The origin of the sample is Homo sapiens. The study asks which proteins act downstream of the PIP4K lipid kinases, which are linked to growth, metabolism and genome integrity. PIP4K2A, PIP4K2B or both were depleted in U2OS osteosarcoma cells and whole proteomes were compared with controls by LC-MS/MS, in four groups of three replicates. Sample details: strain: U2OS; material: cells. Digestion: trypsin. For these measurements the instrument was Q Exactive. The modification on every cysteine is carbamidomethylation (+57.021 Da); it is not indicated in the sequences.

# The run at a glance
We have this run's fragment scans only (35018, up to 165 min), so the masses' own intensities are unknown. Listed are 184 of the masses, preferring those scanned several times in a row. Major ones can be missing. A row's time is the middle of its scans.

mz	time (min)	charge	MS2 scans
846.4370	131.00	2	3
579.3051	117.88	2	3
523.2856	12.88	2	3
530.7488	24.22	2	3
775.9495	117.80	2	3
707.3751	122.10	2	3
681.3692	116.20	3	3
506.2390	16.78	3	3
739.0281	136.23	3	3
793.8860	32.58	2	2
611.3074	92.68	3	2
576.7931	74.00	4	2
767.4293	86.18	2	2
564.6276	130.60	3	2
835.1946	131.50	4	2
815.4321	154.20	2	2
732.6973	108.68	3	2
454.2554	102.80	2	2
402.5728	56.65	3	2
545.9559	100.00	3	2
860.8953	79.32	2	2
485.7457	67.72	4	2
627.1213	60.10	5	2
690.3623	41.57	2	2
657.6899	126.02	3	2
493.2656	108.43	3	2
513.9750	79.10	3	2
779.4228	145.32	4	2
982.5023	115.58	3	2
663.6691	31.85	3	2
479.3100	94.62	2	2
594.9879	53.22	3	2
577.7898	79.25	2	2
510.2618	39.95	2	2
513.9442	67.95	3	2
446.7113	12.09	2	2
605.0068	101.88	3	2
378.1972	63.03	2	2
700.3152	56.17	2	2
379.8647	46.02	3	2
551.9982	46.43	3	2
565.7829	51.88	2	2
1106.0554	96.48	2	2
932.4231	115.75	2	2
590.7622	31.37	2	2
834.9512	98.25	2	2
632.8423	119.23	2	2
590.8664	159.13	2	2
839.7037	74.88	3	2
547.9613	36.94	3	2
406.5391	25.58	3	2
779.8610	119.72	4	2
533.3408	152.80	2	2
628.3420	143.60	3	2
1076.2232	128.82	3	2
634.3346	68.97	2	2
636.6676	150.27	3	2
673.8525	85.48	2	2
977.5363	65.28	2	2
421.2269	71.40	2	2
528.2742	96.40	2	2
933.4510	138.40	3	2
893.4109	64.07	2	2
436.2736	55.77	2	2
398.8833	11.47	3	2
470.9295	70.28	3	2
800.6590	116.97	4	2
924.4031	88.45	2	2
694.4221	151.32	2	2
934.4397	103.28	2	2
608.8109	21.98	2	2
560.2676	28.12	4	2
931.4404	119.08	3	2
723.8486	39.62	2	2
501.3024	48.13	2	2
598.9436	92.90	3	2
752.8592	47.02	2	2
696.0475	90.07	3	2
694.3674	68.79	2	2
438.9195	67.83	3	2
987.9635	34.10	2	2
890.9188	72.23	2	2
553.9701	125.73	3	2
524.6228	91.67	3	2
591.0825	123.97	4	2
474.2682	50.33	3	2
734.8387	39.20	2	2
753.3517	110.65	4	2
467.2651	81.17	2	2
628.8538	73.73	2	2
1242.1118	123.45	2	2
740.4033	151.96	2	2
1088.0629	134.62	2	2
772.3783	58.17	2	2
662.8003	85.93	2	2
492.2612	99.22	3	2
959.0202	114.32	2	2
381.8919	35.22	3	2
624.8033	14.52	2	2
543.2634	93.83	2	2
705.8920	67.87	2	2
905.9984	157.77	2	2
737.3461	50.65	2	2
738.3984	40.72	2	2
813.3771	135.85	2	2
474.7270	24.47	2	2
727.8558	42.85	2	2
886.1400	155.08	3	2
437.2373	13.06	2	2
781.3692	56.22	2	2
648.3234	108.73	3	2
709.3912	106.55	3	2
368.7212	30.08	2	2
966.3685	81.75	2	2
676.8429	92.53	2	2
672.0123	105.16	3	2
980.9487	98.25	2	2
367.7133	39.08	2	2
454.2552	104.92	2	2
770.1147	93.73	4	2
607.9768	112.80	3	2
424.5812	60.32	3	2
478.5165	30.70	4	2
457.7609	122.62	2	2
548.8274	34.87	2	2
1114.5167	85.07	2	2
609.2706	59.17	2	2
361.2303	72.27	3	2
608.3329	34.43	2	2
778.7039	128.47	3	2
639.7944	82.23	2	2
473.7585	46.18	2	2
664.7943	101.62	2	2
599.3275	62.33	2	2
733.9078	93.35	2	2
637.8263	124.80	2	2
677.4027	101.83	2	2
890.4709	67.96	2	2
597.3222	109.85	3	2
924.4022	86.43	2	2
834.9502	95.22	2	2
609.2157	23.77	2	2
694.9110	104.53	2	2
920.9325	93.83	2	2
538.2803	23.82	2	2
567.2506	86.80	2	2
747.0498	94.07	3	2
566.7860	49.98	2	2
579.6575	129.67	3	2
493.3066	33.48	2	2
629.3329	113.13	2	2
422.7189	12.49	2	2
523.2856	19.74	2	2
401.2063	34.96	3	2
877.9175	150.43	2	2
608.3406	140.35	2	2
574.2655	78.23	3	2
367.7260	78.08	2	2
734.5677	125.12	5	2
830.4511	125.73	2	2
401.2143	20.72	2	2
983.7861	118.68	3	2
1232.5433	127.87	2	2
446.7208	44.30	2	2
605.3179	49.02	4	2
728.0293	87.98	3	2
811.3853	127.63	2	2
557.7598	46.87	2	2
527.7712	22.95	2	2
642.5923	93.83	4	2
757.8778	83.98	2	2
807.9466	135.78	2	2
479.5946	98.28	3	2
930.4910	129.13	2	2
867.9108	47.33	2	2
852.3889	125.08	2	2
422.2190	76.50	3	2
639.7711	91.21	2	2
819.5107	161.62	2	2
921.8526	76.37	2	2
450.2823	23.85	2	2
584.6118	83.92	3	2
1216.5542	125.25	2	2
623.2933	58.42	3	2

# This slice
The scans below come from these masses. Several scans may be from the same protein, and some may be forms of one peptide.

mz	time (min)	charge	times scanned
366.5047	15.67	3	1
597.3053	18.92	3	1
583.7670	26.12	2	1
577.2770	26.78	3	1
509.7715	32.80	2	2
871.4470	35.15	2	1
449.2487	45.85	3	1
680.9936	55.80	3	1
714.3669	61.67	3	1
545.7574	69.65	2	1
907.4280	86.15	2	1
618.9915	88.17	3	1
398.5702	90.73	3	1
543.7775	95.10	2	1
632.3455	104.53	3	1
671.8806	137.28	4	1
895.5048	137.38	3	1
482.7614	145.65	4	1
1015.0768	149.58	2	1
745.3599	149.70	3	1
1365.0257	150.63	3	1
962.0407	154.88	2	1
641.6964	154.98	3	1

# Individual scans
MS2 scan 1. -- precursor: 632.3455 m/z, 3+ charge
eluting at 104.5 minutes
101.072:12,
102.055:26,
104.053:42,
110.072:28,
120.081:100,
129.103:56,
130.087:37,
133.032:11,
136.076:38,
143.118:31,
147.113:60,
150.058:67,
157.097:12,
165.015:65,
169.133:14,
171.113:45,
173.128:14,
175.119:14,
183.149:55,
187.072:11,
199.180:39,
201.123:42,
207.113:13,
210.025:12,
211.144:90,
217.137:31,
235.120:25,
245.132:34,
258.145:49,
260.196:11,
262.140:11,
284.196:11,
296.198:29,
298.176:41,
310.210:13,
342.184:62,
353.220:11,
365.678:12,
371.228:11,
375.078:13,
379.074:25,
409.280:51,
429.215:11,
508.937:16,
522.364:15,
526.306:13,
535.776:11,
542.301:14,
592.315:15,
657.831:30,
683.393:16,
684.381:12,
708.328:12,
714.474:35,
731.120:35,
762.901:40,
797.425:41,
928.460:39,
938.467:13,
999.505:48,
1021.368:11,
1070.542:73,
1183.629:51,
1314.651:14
Marked peaks:
  147.113 y1
  683.393 y7
  797.425 y8
  928.460 y9
  999.505 y10
  1070.542 y11
  535.776 y11++
  1183.629 y12
  592.315 y12++
  1314.651 y13
  657.831 y13++
  762.901 y15++
  171.113 b2
  284.196 b3
  371.228 b4
  129.103 y1-H2O
  130.087 y1-NH3
  353.220 b4-H2O
  143.118 a2
  258.145 internal GIS
  298.176 internal ISP
  342.184 internal PLM
  429.215 internal SPLM
  526.306 internal PLMLA
  104.053 immonium M
  110.072 immonium H
Putative peptide: LGISPLMLAAMNGHTAAVK
Estimated confidence: 99%

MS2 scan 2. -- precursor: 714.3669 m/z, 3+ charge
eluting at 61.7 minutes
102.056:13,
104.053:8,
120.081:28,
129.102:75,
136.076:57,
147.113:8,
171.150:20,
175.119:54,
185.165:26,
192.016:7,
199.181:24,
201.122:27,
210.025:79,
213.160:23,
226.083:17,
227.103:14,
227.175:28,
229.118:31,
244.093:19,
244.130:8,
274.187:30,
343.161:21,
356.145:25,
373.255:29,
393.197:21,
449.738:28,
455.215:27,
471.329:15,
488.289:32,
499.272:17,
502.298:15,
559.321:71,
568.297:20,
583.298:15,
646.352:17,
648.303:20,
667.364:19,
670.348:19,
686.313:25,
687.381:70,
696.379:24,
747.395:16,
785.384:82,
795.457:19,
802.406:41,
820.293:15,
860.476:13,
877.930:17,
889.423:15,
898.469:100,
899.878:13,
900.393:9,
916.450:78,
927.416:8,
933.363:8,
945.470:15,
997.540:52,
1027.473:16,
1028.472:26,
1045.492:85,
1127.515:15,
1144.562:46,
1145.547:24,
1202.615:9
Marked peaks:
  175.119 y1
  274.187 y2
  373.255 y3
  502.298 y4
  559.321 y5
  687.381 y6
  802.406 y7
  916.450 y8
  1045.492 y9
  1144.562 y10
  686.313 b6
  785.384 b7
  393.197 b7++
  898.469 b8
  449.738 b8++
  997.540 b9
  499.272 b9++
  670.348 b12++
  1027.473 y9-H2O
  1028.472 y9-NH3
  185.165 internal VL-CO
  201.122 internal EV-CO
  213.160 internal VL
  226.083 internal EN-H2O
  227.103 internal PE
  229.118 internal EV
  244.093 internal EN
  343.161 internal VEN
  356.145 internal PEE
  455.215 internal PEEV
  568.297 internal PEEVL
  667.364 internal PEEVLV
  102.056 immonium E
  104.053 immonium M
Putative peptide: MAKPEEVLVVENDQGEVVR
Estimated confidence: 99%

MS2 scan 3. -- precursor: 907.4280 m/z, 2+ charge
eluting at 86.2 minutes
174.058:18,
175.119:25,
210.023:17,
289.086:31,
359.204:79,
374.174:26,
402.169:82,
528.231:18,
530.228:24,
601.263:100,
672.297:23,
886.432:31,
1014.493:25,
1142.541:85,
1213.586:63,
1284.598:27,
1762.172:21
Marked peaks:
  175.119 y1
  359.204 y3
  886.432 y9
  1014.493 y10
  1142.541 y12
  1213.586 y13
  174.058 b1
  289.086 b2
  402.169 b3
  530.228 b4
  601.263 b5
  672.297 b6
  374.174 a3
Putative peptide: (+42.01)-MDLQAAGAQAQGAAEPSR
Estimated confidence: 99%

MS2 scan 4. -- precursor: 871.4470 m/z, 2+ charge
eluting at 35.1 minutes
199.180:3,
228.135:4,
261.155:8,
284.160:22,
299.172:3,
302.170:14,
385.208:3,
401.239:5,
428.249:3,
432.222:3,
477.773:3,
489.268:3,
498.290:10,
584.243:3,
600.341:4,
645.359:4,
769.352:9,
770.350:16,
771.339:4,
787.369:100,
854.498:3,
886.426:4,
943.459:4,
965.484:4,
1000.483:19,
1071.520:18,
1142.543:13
Marked peaks:
  432.222 y4
  787.369 y9
  886.426 y10
  943.459 y11
  1000.483 y12
  1071.520 y13
  1142.543 y14
  302.170 b3
  401.239 b4
  600.341 b6
  769.352 y9-H2O
  770.350 y9-NH3
  284.160 b3-H2O
  228.135 internal VQ
  299.172 internal VQA
  428.249 internal SIVQ
Putative peptide: TSIVQAAAGGVPGGGSNNGK
Estimated confidence: 90%

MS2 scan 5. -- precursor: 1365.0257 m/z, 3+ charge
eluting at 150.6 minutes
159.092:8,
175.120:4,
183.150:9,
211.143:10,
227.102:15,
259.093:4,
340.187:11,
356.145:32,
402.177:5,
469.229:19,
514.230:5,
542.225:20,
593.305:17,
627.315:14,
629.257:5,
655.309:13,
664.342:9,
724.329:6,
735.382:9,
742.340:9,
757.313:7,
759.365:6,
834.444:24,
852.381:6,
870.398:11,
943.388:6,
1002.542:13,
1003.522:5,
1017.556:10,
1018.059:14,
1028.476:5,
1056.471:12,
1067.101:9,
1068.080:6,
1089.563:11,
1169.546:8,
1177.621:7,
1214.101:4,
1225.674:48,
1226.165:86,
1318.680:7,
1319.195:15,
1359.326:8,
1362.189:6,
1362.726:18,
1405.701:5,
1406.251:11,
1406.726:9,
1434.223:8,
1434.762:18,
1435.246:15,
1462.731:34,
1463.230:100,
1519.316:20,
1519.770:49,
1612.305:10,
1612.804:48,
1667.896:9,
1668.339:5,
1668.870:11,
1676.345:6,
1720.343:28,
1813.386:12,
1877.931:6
Marked peaks:
  175.120 y1
  593.305 y5
  664.342 y6
  735.382 y7
  834.444 y8
  1002.542 y10
  1089.563 y11
  1667.896 y17
  1017.556 y20++
  1067.101 y21++
  1225.674 y24++
  1318.680 y25++
  1434.223 y28++
  1462.731 y29++
  1519.316 y30++
  1676.345 y32++
  211.143 b2
  340.187 b3
  469.229 b4
  655.309 b5
  742.340 b6
  870.398 b7
  1056.471 b8
  1169.546 b9
  724.329 b6-H2O
  852.381 b7-H2O
  183.150 a2
  627.315 a5
  1028.476 a8
  1359.326 prec-NH3+++
  356.145 internal PEE
  402.177 internal WSQ
  542.225 internal PEEW
  629.257 internal PEEWS
  757.313 internal PEEWSQ
  159.092 immonium W
  1018.059 y20++ iso1
  1226.165 y24++ iso1
  1463.230 y29++ iso1
Putative peptide: LPEEWSQWLGGSSWPGYVRPLPPAAIESPAVAAPAYSR
Estimated confidence: 99%

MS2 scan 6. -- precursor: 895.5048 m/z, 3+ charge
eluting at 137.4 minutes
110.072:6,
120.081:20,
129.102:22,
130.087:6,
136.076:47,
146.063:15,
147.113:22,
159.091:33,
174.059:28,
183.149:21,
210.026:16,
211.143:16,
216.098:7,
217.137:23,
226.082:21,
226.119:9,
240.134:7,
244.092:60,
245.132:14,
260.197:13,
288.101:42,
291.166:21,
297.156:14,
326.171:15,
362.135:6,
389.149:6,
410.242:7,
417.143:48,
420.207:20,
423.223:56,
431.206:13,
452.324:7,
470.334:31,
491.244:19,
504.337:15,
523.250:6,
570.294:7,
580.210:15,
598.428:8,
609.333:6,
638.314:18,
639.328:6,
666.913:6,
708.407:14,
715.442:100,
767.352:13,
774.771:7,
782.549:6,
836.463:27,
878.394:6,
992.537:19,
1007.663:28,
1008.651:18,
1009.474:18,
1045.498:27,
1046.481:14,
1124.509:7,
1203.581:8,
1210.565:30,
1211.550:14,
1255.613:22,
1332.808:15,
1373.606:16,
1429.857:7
Marked peaks:
  147.113 y1
  260.197 y2
  470.334 y4
  598.428 y5
  782.549 y7
  1007.663 y9
  504.337 y9++
  1332.808 y12
  666.913 y12++
  1429.857 y13
  715.442 y13++
  245.132 b2
  431.206 b3
  1045.498 b8
  523.250 b8++
  1255.613 b10
  129.102 y1-H2O
  130.087 y1-NH3
  452.324 y4-H2O
  217.137 a2
  297.156 internal PQA
  326.171 internal DPL
  410.242 internal PQAI
  423.223 internal DPLP
  159.091 immonium W
Putative peptide: MIWWANKDPLPPLDPQAIKPILK
Estimated confidence: 99%

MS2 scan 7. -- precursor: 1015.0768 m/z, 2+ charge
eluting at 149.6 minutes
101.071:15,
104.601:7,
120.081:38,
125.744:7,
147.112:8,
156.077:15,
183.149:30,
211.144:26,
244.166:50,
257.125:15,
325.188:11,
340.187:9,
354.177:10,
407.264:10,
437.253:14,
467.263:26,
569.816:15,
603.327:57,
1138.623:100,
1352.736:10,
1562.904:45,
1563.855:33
Marked peaks:
  603.327 y5
  1138.623 y10
  569.816 y10++
  1352.736 y12
  1562.904 y14
  257.125 b3
  354.177 b4
  467.263 b5
  101.071 a2
  183.149 internal PL-CO
  211.144 internal PL
  340.187 internal PEL
  407.264 internal LVPP
  120.081 immonium F
Putative peptide: AGQPLPLTLPPELVPPSFR
Estimated confidence: 90%

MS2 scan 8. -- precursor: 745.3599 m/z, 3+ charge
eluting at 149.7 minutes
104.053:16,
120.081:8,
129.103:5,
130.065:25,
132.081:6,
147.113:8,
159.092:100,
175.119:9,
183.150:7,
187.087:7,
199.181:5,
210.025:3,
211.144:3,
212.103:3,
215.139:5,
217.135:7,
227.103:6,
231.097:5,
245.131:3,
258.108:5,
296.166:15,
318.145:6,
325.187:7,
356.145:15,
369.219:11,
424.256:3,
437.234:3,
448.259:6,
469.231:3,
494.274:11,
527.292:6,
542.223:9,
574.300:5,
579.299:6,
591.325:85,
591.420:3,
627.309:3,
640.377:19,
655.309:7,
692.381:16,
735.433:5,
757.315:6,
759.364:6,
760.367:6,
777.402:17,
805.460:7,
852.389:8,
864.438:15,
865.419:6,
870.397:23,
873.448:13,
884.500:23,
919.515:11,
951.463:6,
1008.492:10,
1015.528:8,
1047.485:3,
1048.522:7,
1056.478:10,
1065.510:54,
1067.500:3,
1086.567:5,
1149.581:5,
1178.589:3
Compared with scan 5, the neutral mass is about 1859.00 Da lighter. Recurring here: that scan's b2, b4, b5, b7, b8 and y1.
Marked peaks:
  175.119 y1
  494.274 y4
  591.325 y5
  296.166 y5++
  777.402 y6
  864.438 y7
  951.463 y8
  1008.492 y9
  1065.510 y10
  1178.589 y11
  211.144 b2
  469.231 b4
  655.309 b5
  870.397 b7
  1056.478 b8
  574.300 y5-NH3
  852.389 b7-H2O
  183.150 a2
  227.103 internal PE
  318.145 internal PGY
  356.145 internal PEE
  542.223 internal PEEW
  757.315 internal PEEWSQ
  159.092 immonium W
Putative peptide: LPEEWSQWLGGSSWPGYVR
Estimated confidence: 99%

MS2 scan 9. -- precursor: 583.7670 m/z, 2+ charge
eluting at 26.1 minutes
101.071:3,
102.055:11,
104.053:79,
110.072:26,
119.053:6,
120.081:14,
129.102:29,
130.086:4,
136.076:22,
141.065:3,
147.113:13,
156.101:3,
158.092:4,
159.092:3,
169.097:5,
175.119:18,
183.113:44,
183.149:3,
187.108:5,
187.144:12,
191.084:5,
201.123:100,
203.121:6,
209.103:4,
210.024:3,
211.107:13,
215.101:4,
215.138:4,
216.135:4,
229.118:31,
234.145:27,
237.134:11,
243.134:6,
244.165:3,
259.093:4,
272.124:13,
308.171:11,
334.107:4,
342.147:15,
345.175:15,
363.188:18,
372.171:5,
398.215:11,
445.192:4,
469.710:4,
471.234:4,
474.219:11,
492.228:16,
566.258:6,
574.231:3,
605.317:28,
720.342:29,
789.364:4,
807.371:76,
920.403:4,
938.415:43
Marked peaks:
  147.113 y1
  234.145 y2
  363.188 y3
  492.228 y4
  605.317 y5
  720.342 y6
  807.371 y7
  938.415 y8
  469.710 y8++
  229.118 b2
  129.102 y1-H2O
  130.086 y1-NH3
  216.135 y2-H2O
  345.175 y3-H2O
  474.219 y4-H2O
  789.364 y7-H2O
  920.403 y8-H2O
  211.107 b2-H2O
  342.147 b3-H2O
  102.055 a1
  201.123 a2
  215.138 internal LE-CO
  243.134 internal LE
  259.093 internal EE
  334.107 internal MSD
  445.192 internal SDLE
  104.053 immonium M
Putative peptide: EVMSDLEESK
Estimated confidence: 99%

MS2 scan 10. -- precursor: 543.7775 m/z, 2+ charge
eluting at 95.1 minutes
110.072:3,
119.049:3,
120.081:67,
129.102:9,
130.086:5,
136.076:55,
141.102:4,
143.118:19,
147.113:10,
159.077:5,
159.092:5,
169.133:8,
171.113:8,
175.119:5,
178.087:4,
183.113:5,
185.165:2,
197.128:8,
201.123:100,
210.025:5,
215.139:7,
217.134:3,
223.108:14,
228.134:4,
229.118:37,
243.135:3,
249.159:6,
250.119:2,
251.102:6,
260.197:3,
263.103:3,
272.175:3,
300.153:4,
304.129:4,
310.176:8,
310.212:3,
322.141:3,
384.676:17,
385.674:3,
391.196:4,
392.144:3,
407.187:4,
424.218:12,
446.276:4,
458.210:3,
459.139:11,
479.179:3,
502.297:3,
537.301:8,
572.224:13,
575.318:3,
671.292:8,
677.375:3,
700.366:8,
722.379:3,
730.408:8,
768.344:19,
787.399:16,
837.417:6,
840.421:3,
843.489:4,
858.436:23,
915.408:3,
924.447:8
Marked peaks:
  147.113 y1
  310.176 y2
  424.218 y3
  537.301 y4
  700.366 y5
  787.399 y6
  858.436 y7
  229.118 b2
  300.153 b3
  129.102 y1-H2O
  130.086 y1-NH3
  840.421 y7-H2O
  201.123 a2
  159.077 internal AS
  228.134 internal LN
  304.129 internal ASY-H2O
  322.141 internal ASY
  391.196 internal YLN
  136.076 immonium Y
Putative peptide: DLASYLNYK
Estimated confidence: 99%
Likely co-fragmented peptide: YSDFEWLK (2+, m/z 544.26): b2 251.102, y2 260.197, y3 446.276, y4 575.318, y6 837.417, y7 924.447

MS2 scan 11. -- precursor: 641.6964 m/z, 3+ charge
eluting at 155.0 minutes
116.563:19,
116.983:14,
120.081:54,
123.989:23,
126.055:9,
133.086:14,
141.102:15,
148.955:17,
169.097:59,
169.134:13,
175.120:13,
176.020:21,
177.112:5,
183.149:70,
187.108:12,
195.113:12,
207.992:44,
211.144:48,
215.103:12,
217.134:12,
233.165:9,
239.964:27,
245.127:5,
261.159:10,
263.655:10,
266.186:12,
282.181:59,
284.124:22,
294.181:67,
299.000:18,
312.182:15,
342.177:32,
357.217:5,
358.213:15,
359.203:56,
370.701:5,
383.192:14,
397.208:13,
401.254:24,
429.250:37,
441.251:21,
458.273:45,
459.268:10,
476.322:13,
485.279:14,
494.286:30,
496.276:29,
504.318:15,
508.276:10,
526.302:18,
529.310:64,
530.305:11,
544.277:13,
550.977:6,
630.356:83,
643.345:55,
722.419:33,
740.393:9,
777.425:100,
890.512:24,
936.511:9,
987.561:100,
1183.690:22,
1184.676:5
Marked peaks:
  175.120 y1
  359.203 y3
  458.273 y4
  529.310 y5
  630.356 y6
  777.425 y7
  890.512 y8
  987.561 y9
  494.286 y9++
  1183.690 y11
  215.103 b2
  383.192 b4
  496.276 b5
  643.345 b6
  740.393 b7
  936.511 b9
  245.127 y2-NH3
  342.177 y3-NH3
  441.251 y4-NH3
  485.279 y9-H2O++
  187.108 a2
  141.102 internal PA-CO
  169.097 internal PA
  183.149 internal PL-CO
  195.113 internal PP
  211.144 internal PL
  233.165 internal LF-CO
  261.159 internal LF
  282.181 internal PAL
  284.124 internal DPA
  294.181 internal PPV
  358.213 internal LFP
  397.208 internal DPAL
  429.250 internal PALF
  504.318 internal PPVPL
  526.302 internal PALFP
  120.081 immonium F
Putative peptide: VDPALFPPVPLFTAVPSR
Estimated confidence: 99%

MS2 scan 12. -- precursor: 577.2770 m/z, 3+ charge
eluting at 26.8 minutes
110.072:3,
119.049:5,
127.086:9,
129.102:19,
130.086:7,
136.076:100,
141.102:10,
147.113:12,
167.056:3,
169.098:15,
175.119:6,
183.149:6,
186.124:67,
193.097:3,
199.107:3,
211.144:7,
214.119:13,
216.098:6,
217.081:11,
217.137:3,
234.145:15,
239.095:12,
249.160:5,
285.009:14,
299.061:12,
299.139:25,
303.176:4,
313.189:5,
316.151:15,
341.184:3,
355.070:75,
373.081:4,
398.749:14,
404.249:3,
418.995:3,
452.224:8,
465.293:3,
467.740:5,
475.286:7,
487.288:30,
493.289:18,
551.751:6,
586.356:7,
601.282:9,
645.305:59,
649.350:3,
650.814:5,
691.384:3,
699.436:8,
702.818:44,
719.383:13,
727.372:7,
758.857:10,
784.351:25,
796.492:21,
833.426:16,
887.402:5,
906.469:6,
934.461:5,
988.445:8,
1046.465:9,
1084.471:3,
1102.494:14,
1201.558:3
Marked peaks:
  147.113 y1
  234.145 y2
  404.249 y4
  475.286 y5
  727.372 y7
  887.402 y8
  988.445 y9
  1102.494 y10
  551.751 y10++
  1201.558 y11
  601.282 y11++
  650.814 y12++
  758.857 y14++
  214.119 b2
  129.102 y1-H2O
  130.086 y1-NH3
  1084.471 y10-H2O
  186.124 a2
  313.189 internal VVN
  316.151 internal VTD
  110.072 immonium H
Putative peptide: NVTDVVNTCHDAGISK
Estimated confidence: 99%

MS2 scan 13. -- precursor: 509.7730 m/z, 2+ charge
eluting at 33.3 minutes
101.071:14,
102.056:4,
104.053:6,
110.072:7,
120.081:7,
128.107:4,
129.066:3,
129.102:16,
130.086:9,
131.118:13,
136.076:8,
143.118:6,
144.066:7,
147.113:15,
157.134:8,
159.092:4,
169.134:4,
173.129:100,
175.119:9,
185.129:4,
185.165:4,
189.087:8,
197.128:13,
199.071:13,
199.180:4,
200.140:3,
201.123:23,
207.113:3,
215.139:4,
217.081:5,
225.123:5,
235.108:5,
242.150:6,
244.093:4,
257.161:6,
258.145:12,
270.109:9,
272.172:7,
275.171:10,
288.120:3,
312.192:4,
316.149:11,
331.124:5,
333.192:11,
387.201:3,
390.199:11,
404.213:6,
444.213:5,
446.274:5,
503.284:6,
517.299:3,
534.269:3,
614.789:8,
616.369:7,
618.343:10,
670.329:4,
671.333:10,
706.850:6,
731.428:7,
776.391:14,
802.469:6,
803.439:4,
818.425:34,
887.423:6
Marked peaks:
  147.113 y1
  275.171 y2
  390.199 y3
  503.284 y4
  616.369 y5
  818.425 y7
  201.123 b2
  129.102 y1-H2O
  130.086 y1-NH3
  257.161 y2-H2O
  258.145 y2-NH3
  173.129 a2
  316.149 internal SDL
  101.071 immonium Q
Putative peptide: TVSDLIDQK
Estimated confidence: 99%

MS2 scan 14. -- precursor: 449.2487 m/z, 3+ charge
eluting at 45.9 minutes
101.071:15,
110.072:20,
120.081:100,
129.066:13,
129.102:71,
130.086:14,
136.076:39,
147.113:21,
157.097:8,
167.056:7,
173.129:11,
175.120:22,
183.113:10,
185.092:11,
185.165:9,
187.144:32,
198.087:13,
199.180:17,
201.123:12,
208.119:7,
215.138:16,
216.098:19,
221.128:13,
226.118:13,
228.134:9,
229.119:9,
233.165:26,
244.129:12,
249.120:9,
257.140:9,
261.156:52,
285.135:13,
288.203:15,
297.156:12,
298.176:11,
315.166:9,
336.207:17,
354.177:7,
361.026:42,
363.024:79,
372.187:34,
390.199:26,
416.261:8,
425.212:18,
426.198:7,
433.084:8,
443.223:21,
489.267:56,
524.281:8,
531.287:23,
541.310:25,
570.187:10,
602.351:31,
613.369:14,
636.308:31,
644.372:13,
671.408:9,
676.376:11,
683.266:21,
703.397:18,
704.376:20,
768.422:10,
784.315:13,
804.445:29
Marked peaks:
  147.113 y1
  261.156 y2
  390.199 y3
  489.267 y4
  602.351 y5
  703.397 y6
  804.445 y7
  129.066 b2
  228.134 b3
  443.223 b5
  129.102 y1-H2O
  130.086 y1-NH3
  244.129 y2-NH3
  372.187 y3-H2O
  425.212 b5-H2O
  426.198 b5-NH3
  524.281 b6-H2O
  101.071 a2
  297.156 internal VNT-H2O
  315.166 internal VNT
Putative peptide: AGVNTVTTLVENK
Estimated confidence: 99%
Likely co-fragmented peptide: RLEAAYLDLQR (3+, m/z 449.92): y1 175.120, y3 416.261, y4 531.287, b5 541.310, y5 644.372, b6 704.376

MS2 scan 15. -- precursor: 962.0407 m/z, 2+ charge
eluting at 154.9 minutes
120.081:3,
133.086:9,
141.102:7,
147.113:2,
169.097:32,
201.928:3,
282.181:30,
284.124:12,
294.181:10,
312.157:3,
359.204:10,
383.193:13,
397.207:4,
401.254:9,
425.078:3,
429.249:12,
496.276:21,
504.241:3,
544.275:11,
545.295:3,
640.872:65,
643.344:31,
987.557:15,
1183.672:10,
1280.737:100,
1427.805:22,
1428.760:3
Same neutral mass as scan 11, at another charge and at about the same time. Shared peaks include that scan's b4, b5, b6, y3 and y9.
Marked peaks:
  359.204 y3
  987.557 y9
  1280.737 y12
  640.872 y12++
  1427.805 y13
  312.157 b3
  383.193 b4
  496.276 b5
  643.344 b6
  141.102 internal PA-CO
  169.097 internal PA
  282.181 internal PAL
  284.124 internal DPA
  294.181 internal PPV
  397.207 internal DPAL
  429.249 internal PALF
  120.081 immonium F
Putative peptide: VDPALFPPVPLFTAVPSR
Estimated confidence: 90%

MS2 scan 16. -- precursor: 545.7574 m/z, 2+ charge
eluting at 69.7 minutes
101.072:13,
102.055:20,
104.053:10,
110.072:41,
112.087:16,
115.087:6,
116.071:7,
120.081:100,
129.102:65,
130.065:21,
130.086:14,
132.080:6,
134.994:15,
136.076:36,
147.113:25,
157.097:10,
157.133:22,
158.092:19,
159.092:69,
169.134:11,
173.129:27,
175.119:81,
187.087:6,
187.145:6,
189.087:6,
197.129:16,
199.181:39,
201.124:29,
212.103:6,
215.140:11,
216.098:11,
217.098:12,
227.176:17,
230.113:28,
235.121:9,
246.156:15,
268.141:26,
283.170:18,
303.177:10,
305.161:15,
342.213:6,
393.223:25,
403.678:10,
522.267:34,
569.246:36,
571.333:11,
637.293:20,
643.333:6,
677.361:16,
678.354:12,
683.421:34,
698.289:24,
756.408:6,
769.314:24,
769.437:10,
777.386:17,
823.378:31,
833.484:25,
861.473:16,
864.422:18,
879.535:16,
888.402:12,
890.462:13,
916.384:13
Marked peaks:
  175.119 y1
  393.223 y3
  522.267 y4
  637.293 y5
  823.378 y6
  268.141 b2
  569.246 b4
  698.289 b5
  769.314 b6
  916.384 b7
  158.092 y1-NH3
  305.161 y2-NH3
  403.678 y6-NH3++
  888.402 a7
  101.072 immonium Q
  102.055 immonium E
  112.087 immonium R-NH3
  120.081 immonium F
  159.092 immonium W
Putative peptide: (-17.03)-QRWDEAFR
Estimated confidence: 99%

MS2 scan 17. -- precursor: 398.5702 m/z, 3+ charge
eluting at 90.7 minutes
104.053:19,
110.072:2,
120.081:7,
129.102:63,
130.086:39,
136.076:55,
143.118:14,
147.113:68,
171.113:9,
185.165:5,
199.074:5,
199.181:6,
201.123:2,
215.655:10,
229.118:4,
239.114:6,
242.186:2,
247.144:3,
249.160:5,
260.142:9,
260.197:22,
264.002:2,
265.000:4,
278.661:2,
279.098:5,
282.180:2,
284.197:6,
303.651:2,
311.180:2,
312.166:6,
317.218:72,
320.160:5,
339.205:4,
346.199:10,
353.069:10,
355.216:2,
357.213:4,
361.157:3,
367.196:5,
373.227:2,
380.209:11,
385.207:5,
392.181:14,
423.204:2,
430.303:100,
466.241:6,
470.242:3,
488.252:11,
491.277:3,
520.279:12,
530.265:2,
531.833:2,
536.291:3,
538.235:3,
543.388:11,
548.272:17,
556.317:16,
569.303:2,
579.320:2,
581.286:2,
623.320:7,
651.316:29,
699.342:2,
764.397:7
Marked peaks:
  147.113 y1
  260.197 y2
  317.218 y3
  430.303 y4
  215.655 y4++
  543.388 y5
  531.833 y9++
  260.142 b2
  373.227 b3
  488.252 b4
  651.316 b5
  764.397 b6
  129.102 y1-H2O
  130.086 y1-NH3
  242.186 y2-H2O
  355.216 b3-H2O
  470.242 b4-H2O
  623.320 a5
  143.118 internal LG-CO
  171.113 internal LG
  201.123 internal LD-CO
  229.118 internal LD
  279.098 internal DY
  284.197 internal ILG
  357.213 internal KLD
  392.181 internal LDY
  520.279 internal KLDY
  104.053 immonium M
  136.076 immonium Y
Putative peptide: MKLDYILGLK
Estimated confidence: 99%

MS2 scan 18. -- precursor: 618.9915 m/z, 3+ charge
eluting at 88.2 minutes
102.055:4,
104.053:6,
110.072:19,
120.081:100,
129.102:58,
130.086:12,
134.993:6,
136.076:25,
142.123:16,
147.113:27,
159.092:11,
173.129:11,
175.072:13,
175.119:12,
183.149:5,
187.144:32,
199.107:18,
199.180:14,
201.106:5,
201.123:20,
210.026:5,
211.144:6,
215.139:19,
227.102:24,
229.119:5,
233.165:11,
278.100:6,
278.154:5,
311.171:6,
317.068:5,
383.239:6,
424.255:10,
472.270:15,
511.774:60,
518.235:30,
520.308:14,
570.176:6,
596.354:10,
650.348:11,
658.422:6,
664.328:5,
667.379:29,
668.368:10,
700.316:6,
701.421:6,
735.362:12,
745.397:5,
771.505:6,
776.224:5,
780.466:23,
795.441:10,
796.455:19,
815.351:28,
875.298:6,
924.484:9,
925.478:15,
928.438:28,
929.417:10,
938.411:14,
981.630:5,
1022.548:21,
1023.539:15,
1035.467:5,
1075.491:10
Marked peaks:
  147.113 y1
  383.239 y3
  700.316 y6
  815.351 y7
  928.438 y8
  1075.491 y9
  229.119 b2
  667.379 b6
  780.466 b7
  129.102 y1-H2O
  130.086 y1-NH3
  650.348 b6-NH3
  201.123 a2
  311.171 internal PVN
  424.255 internal PVNI
  110.072 immonium H
  120.081 immonium F
Putative peptide: DLKPVNIFLDSDDHVK
Estimated confidence: 99%

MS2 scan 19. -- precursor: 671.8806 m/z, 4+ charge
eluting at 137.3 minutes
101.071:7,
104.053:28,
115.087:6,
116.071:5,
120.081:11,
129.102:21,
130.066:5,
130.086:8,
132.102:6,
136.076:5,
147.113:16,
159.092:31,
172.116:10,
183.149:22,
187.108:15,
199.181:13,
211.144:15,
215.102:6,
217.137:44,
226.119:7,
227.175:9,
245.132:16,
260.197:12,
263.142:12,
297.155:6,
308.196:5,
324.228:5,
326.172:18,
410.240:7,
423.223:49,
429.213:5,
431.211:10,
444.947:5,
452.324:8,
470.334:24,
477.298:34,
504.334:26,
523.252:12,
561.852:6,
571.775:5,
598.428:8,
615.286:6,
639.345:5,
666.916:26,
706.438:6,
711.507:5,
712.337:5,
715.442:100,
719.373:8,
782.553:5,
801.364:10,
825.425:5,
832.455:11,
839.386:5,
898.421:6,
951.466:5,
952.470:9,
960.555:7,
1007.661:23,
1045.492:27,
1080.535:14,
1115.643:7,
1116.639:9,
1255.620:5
The same neutral mass as scan 6, at another charge and at about the same time. The peaks in common include scan 6's y2, y4, y5, y7, y9, y9++, y12++ and y13++.
Marked peaks:
  147.113 y1
  260.197 y2
  470.334 y4
  598.428 y5
  711.507 y6
  782.553 y7
  1007.661 y9
  504.334 y9++
  561.852 y10++
  666.916 y12++
  444.947 y12+++
  715.442 y13++
  477.298 y13+++
  245.132 b2
  431.211 b3
  1045.492 b8
  523.252 b8++
  571.775 b9++
  1255.620 b10
  129.102 y1-H2O
  130.086 y1-NH3
  452.324 y4-H2O
  706.438 y13-H2O++
  217.137 a2
  183.149 internal PL-CO
  199.181 internal IL-CO
  211.144 internal PL
  226.119 internal PQ
  227.175 internal IL
  297.155 internal PQA
  308.196 internal PLP
  324.228 internal PIL
  326.172 internal DPL
  410.240 internal PQAI
  423.223 internal DPLP
  101.071 immonium Q
  104.053 immonium M
  159.092 immonium W
Putative peptide: MIWWANKDPLPPLDPQAIKPILK
Estimated confidence: 99%

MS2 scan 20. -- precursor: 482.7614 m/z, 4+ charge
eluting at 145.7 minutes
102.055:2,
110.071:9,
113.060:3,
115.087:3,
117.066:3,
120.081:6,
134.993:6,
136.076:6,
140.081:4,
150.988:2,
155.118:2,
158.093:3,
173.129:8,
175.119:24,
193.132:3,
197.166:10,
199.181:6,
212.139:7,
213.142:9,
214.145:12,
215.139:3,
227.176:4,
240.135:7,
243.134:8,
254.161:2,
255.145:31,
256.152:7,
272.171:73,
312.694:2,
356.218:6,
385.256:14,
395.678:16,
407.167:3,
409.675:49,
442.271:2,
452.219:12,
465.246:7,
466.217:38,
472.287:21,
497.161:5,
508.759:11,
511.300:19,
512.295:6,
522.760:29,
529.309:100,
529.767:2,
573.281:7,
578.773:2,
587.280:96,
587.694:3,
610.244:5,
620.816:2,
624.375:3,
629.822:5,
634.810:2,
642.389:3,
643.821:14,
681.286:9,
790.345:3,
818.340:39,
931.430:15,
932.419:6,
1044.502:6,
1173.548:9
Marked peaks:
  175.119 y1
  272.171 y2
  385.256 y3
  193.132 y3++
  472.287 y4
  529.309 y5
  642.389 y6
  624.375 y11++
  497.161 b4
  610.244 b5
  681.286 b6
  818.340 b7
  409.675 b7++
  931.430 b8
  466.217 b8++
  1044.502 b9
  522.760 b9++
  1173.548 b10
  587.280 b10++
  643.821 b11++
  158.093 y1-NH3
  254.161 y2-H2O
  255.145 y2-NH3
  511.300 y5-H2O
  256.152 y5-H2O++
  312.694 y6-H2O++
  634.810 b11-H2O++
  790.345 a7
  199.181 internal II-CO
  215.139 internal IE-CO
  227.176 internal II
  243.134 internal IE
  356.218 internal IIE
  102.055 immonium E
  110.071 immonium H
Putative peptide: DEDHIAHIIELLGSIPR
Estimated confidence: 99%

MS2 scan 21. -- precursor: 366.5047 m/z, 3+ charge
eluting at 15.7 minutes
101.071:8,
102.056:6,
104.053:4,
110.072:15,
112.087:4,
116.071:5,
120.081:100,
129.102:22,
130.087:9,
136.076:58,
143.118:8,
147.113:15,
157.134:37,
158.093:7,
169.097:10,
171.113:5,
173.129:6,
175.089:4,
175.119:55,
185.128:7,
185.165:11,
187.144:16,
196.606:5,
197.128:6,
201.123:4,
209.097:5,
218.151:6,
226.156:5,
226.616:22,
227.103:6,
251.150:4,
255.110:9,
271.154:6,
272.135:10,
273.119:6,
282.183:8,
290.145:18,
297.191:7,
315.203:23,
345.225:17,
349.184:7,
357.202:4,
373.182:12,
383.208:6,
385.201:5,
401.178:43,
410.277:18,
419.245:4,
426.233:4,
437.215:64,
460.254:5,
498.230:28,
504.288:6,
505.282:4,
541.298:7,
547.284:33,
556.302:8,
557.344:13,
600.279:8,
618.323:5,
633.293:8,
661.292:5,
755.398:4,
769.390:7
Marked peaks:
  175.119 y1
  290.145 y2
  437.215 y3
  600.279 y4
  272.135 b2
  401.178 b3
  498.230 b4
  661.292 b5
  158.093 y1-NH3
  273.119 y2-NH3
  255.110 b2-NH3
  373.182 a3
  227.103 internal EP
  102.056 immonium E
  112.087 immonium R-NH3
  120.081 immonium F
  136.076 immonium Y
Putative peptide: DREPYFDR
Estimated confidence: 99%

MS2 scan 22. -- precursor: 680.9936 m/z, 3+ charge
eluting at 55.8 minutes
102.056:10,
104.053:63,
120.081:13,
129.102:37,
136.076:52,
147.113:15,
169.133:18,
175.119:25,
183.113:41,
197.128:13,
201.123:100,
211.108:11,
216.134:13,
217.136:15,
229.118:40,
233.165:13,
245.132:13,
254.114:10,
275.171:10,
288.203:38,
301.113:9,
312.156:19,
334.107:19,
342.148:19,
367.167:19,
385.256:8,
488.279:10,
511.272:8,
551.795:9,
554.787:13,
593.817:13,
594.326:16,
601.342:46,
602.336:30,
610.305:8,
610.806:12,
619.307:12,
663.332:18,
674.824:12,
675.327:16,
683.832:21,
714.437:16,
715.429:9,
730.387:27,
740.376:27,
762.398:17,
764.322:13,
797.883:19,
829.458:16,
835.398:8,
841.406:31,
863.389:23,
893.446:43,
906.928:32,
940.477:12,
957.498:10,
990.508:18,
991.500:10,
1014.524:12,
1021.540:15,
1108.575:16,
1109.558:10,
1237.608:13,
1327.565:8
Compared with scan 9, this peptide measures about 874.44 Da heavier. Recurring here: scan 9's b2. Moved by the same mass, divided by the ion's charge: scan 9's y1 to 1021.540 (y8 here), y2 to 1108.575 (y9 here), y3 to 1237.608 (y10 here), y8++ to 906.928 (y15++ here).
Marked peaks:
  175.119 y1
  288.203 y2
  488.279 y4
  602.336 y5
  730.387 y6
  893.446 y7
  1021.540 y8
  511.272 y8++
  1108.575 y9
  554.787 y9++
  1237.608 y10
  619.307 y10++
  683.832 y11++
  740.376 y12++
  797.883 y13++
  841.406 y14++
  906.928 y15++
  229.118 b2
  610.305 y10-H2O++
  610.806 y10-NH3++
  674.824 y11-H2O++
  211.108 b2-H2O
  342.148 b3-H2O
  102.056 a1
  201.123 a2
  216.134 internal SK
  334.107 internal MSD
  104.053 immonium M
  136.076 immonium Y
  675.327 y11-H2O++ iso1
Putative peptide: EVMSDLEESKYQNAELR
Estimated confidence: 90%

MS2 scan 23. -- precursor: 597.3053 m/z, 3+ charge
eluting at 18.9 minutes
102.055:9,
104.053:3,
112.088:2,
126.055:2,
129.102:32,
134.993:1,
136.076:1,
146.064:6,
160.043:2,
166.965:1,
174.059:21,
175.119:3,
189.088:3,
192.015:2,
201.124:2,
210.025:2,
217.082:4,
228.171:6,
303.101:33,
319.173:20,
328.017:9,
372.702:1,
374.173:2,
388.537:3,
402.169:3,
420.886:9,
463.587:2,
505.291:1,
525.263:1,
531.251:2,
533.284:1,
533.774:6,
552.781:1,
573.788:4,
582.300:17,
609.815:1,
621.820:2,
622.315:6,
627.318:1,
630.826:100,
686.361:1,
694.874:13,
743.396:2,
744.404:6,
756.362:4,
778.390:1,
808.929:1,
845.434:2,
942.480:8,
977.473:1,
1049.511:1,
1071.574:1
Marked peaks:
  175.119 y1
  319.173 y3
  531.251 y5
  756.362 y7
  533.774 y10++
  582.300 y11++
  630.826 y12++
  694.874 y13++
  463.587 y13+++
  744.404 y14++
  808.929 y15++
  174.059 b1
  303.101 b2
  402.169 b3
  627.318 b5
  1049.511 y10-NH3
  525.263 y10-NH3++
  573.788 y11-NH3++
  622.315 y12-NH3++
  686.361 y13-NH3++
  621.820 b11-NH3++
  146.064 a1
  374.173 a3
  228.171 internal VK
  505.291 internal PPPGR
  102.055 immonium E
  104.053 immonium M
  112.088 immonium R-NH3
Putative peptide: (+42.01)-MEVKPPPGRPQPDSGR
Estimated confidence: 99%

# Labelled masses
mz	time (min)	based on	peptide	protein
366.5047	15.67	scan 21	DREPYFDR	YLPM1
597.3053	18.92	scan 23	(+42.01)-MEVKPPPGRPQPDSGR	HNRNPA3
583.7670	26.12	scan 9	EVMSDLEESK	AMPD2
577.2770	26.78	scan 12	NVTDVVNTCHDAGISK	RTCB
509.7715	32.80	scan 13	TVSDLIDQK	EIF3L
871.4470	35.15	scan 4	TSIVQAAAGGVPGGGSNNGK	PDLIM7
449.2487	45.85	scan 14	AGVNTVTTLVENK	RPL7A
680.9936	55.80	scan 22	EVMSDLEESKYQNAELR	AMPD2
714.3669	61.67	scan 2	MAKPEEVLVVENDQGEVVR	XPO1
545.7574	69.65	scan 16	(-17.03)-QRWDEAFR	APEX1
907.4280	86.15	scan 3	(+42.01)-MDLQAAGAQAQGAAEPSR	COPRS
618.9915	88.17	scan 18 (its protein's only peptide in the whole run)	DLKPVNIFLDSDDHVK	EIF2AK4 (rests on one peptide)
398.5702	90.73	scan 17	MKLDYILGLK	RPS9
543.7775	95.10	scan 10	DLASYLNYK	TMEM214
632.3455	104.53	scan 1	LGISPLMLAAMNGHTAAVK	ANKRD17
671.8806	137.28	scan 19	MIWWANKDPLPPLDPQAIKPILK	GCN1
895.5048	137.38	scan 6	MIWWANKDPLPPLDPQAIKPILK	GCN1
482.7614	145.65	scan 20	DEDHIAHIIELLGSIPR	SRPK2
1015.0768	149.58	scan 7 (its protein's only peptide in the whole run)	AGQPLPLTLPPELVPPSFR	ITSN2 (rests on one peptide)
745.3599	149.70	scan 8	LPEEWSQWLGGSSWPGYVR	HSPB1
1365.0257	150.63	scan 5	LPEEWSQWLGGSSWPGYVRPLPPAAIESPAVAAPAYSR	HSPB1
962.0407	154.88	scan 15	VDPALFPPVPLFTAVPSR	MOGS
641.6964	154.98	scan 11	VDPALFPPVPLFTAVPSR	MOGS

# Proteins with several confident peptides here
- Scans 5 and 8: 2 peptides of Heat shock protein beta-1 (HSPB1, P04792). These scans cover residues 38-75 of its 205 residues.
- Scans 9 and 22: 2 peptides of AMP deaminase 2 (AMPD2, Q01433). These scans cover residues 470-486 of its 825 residues.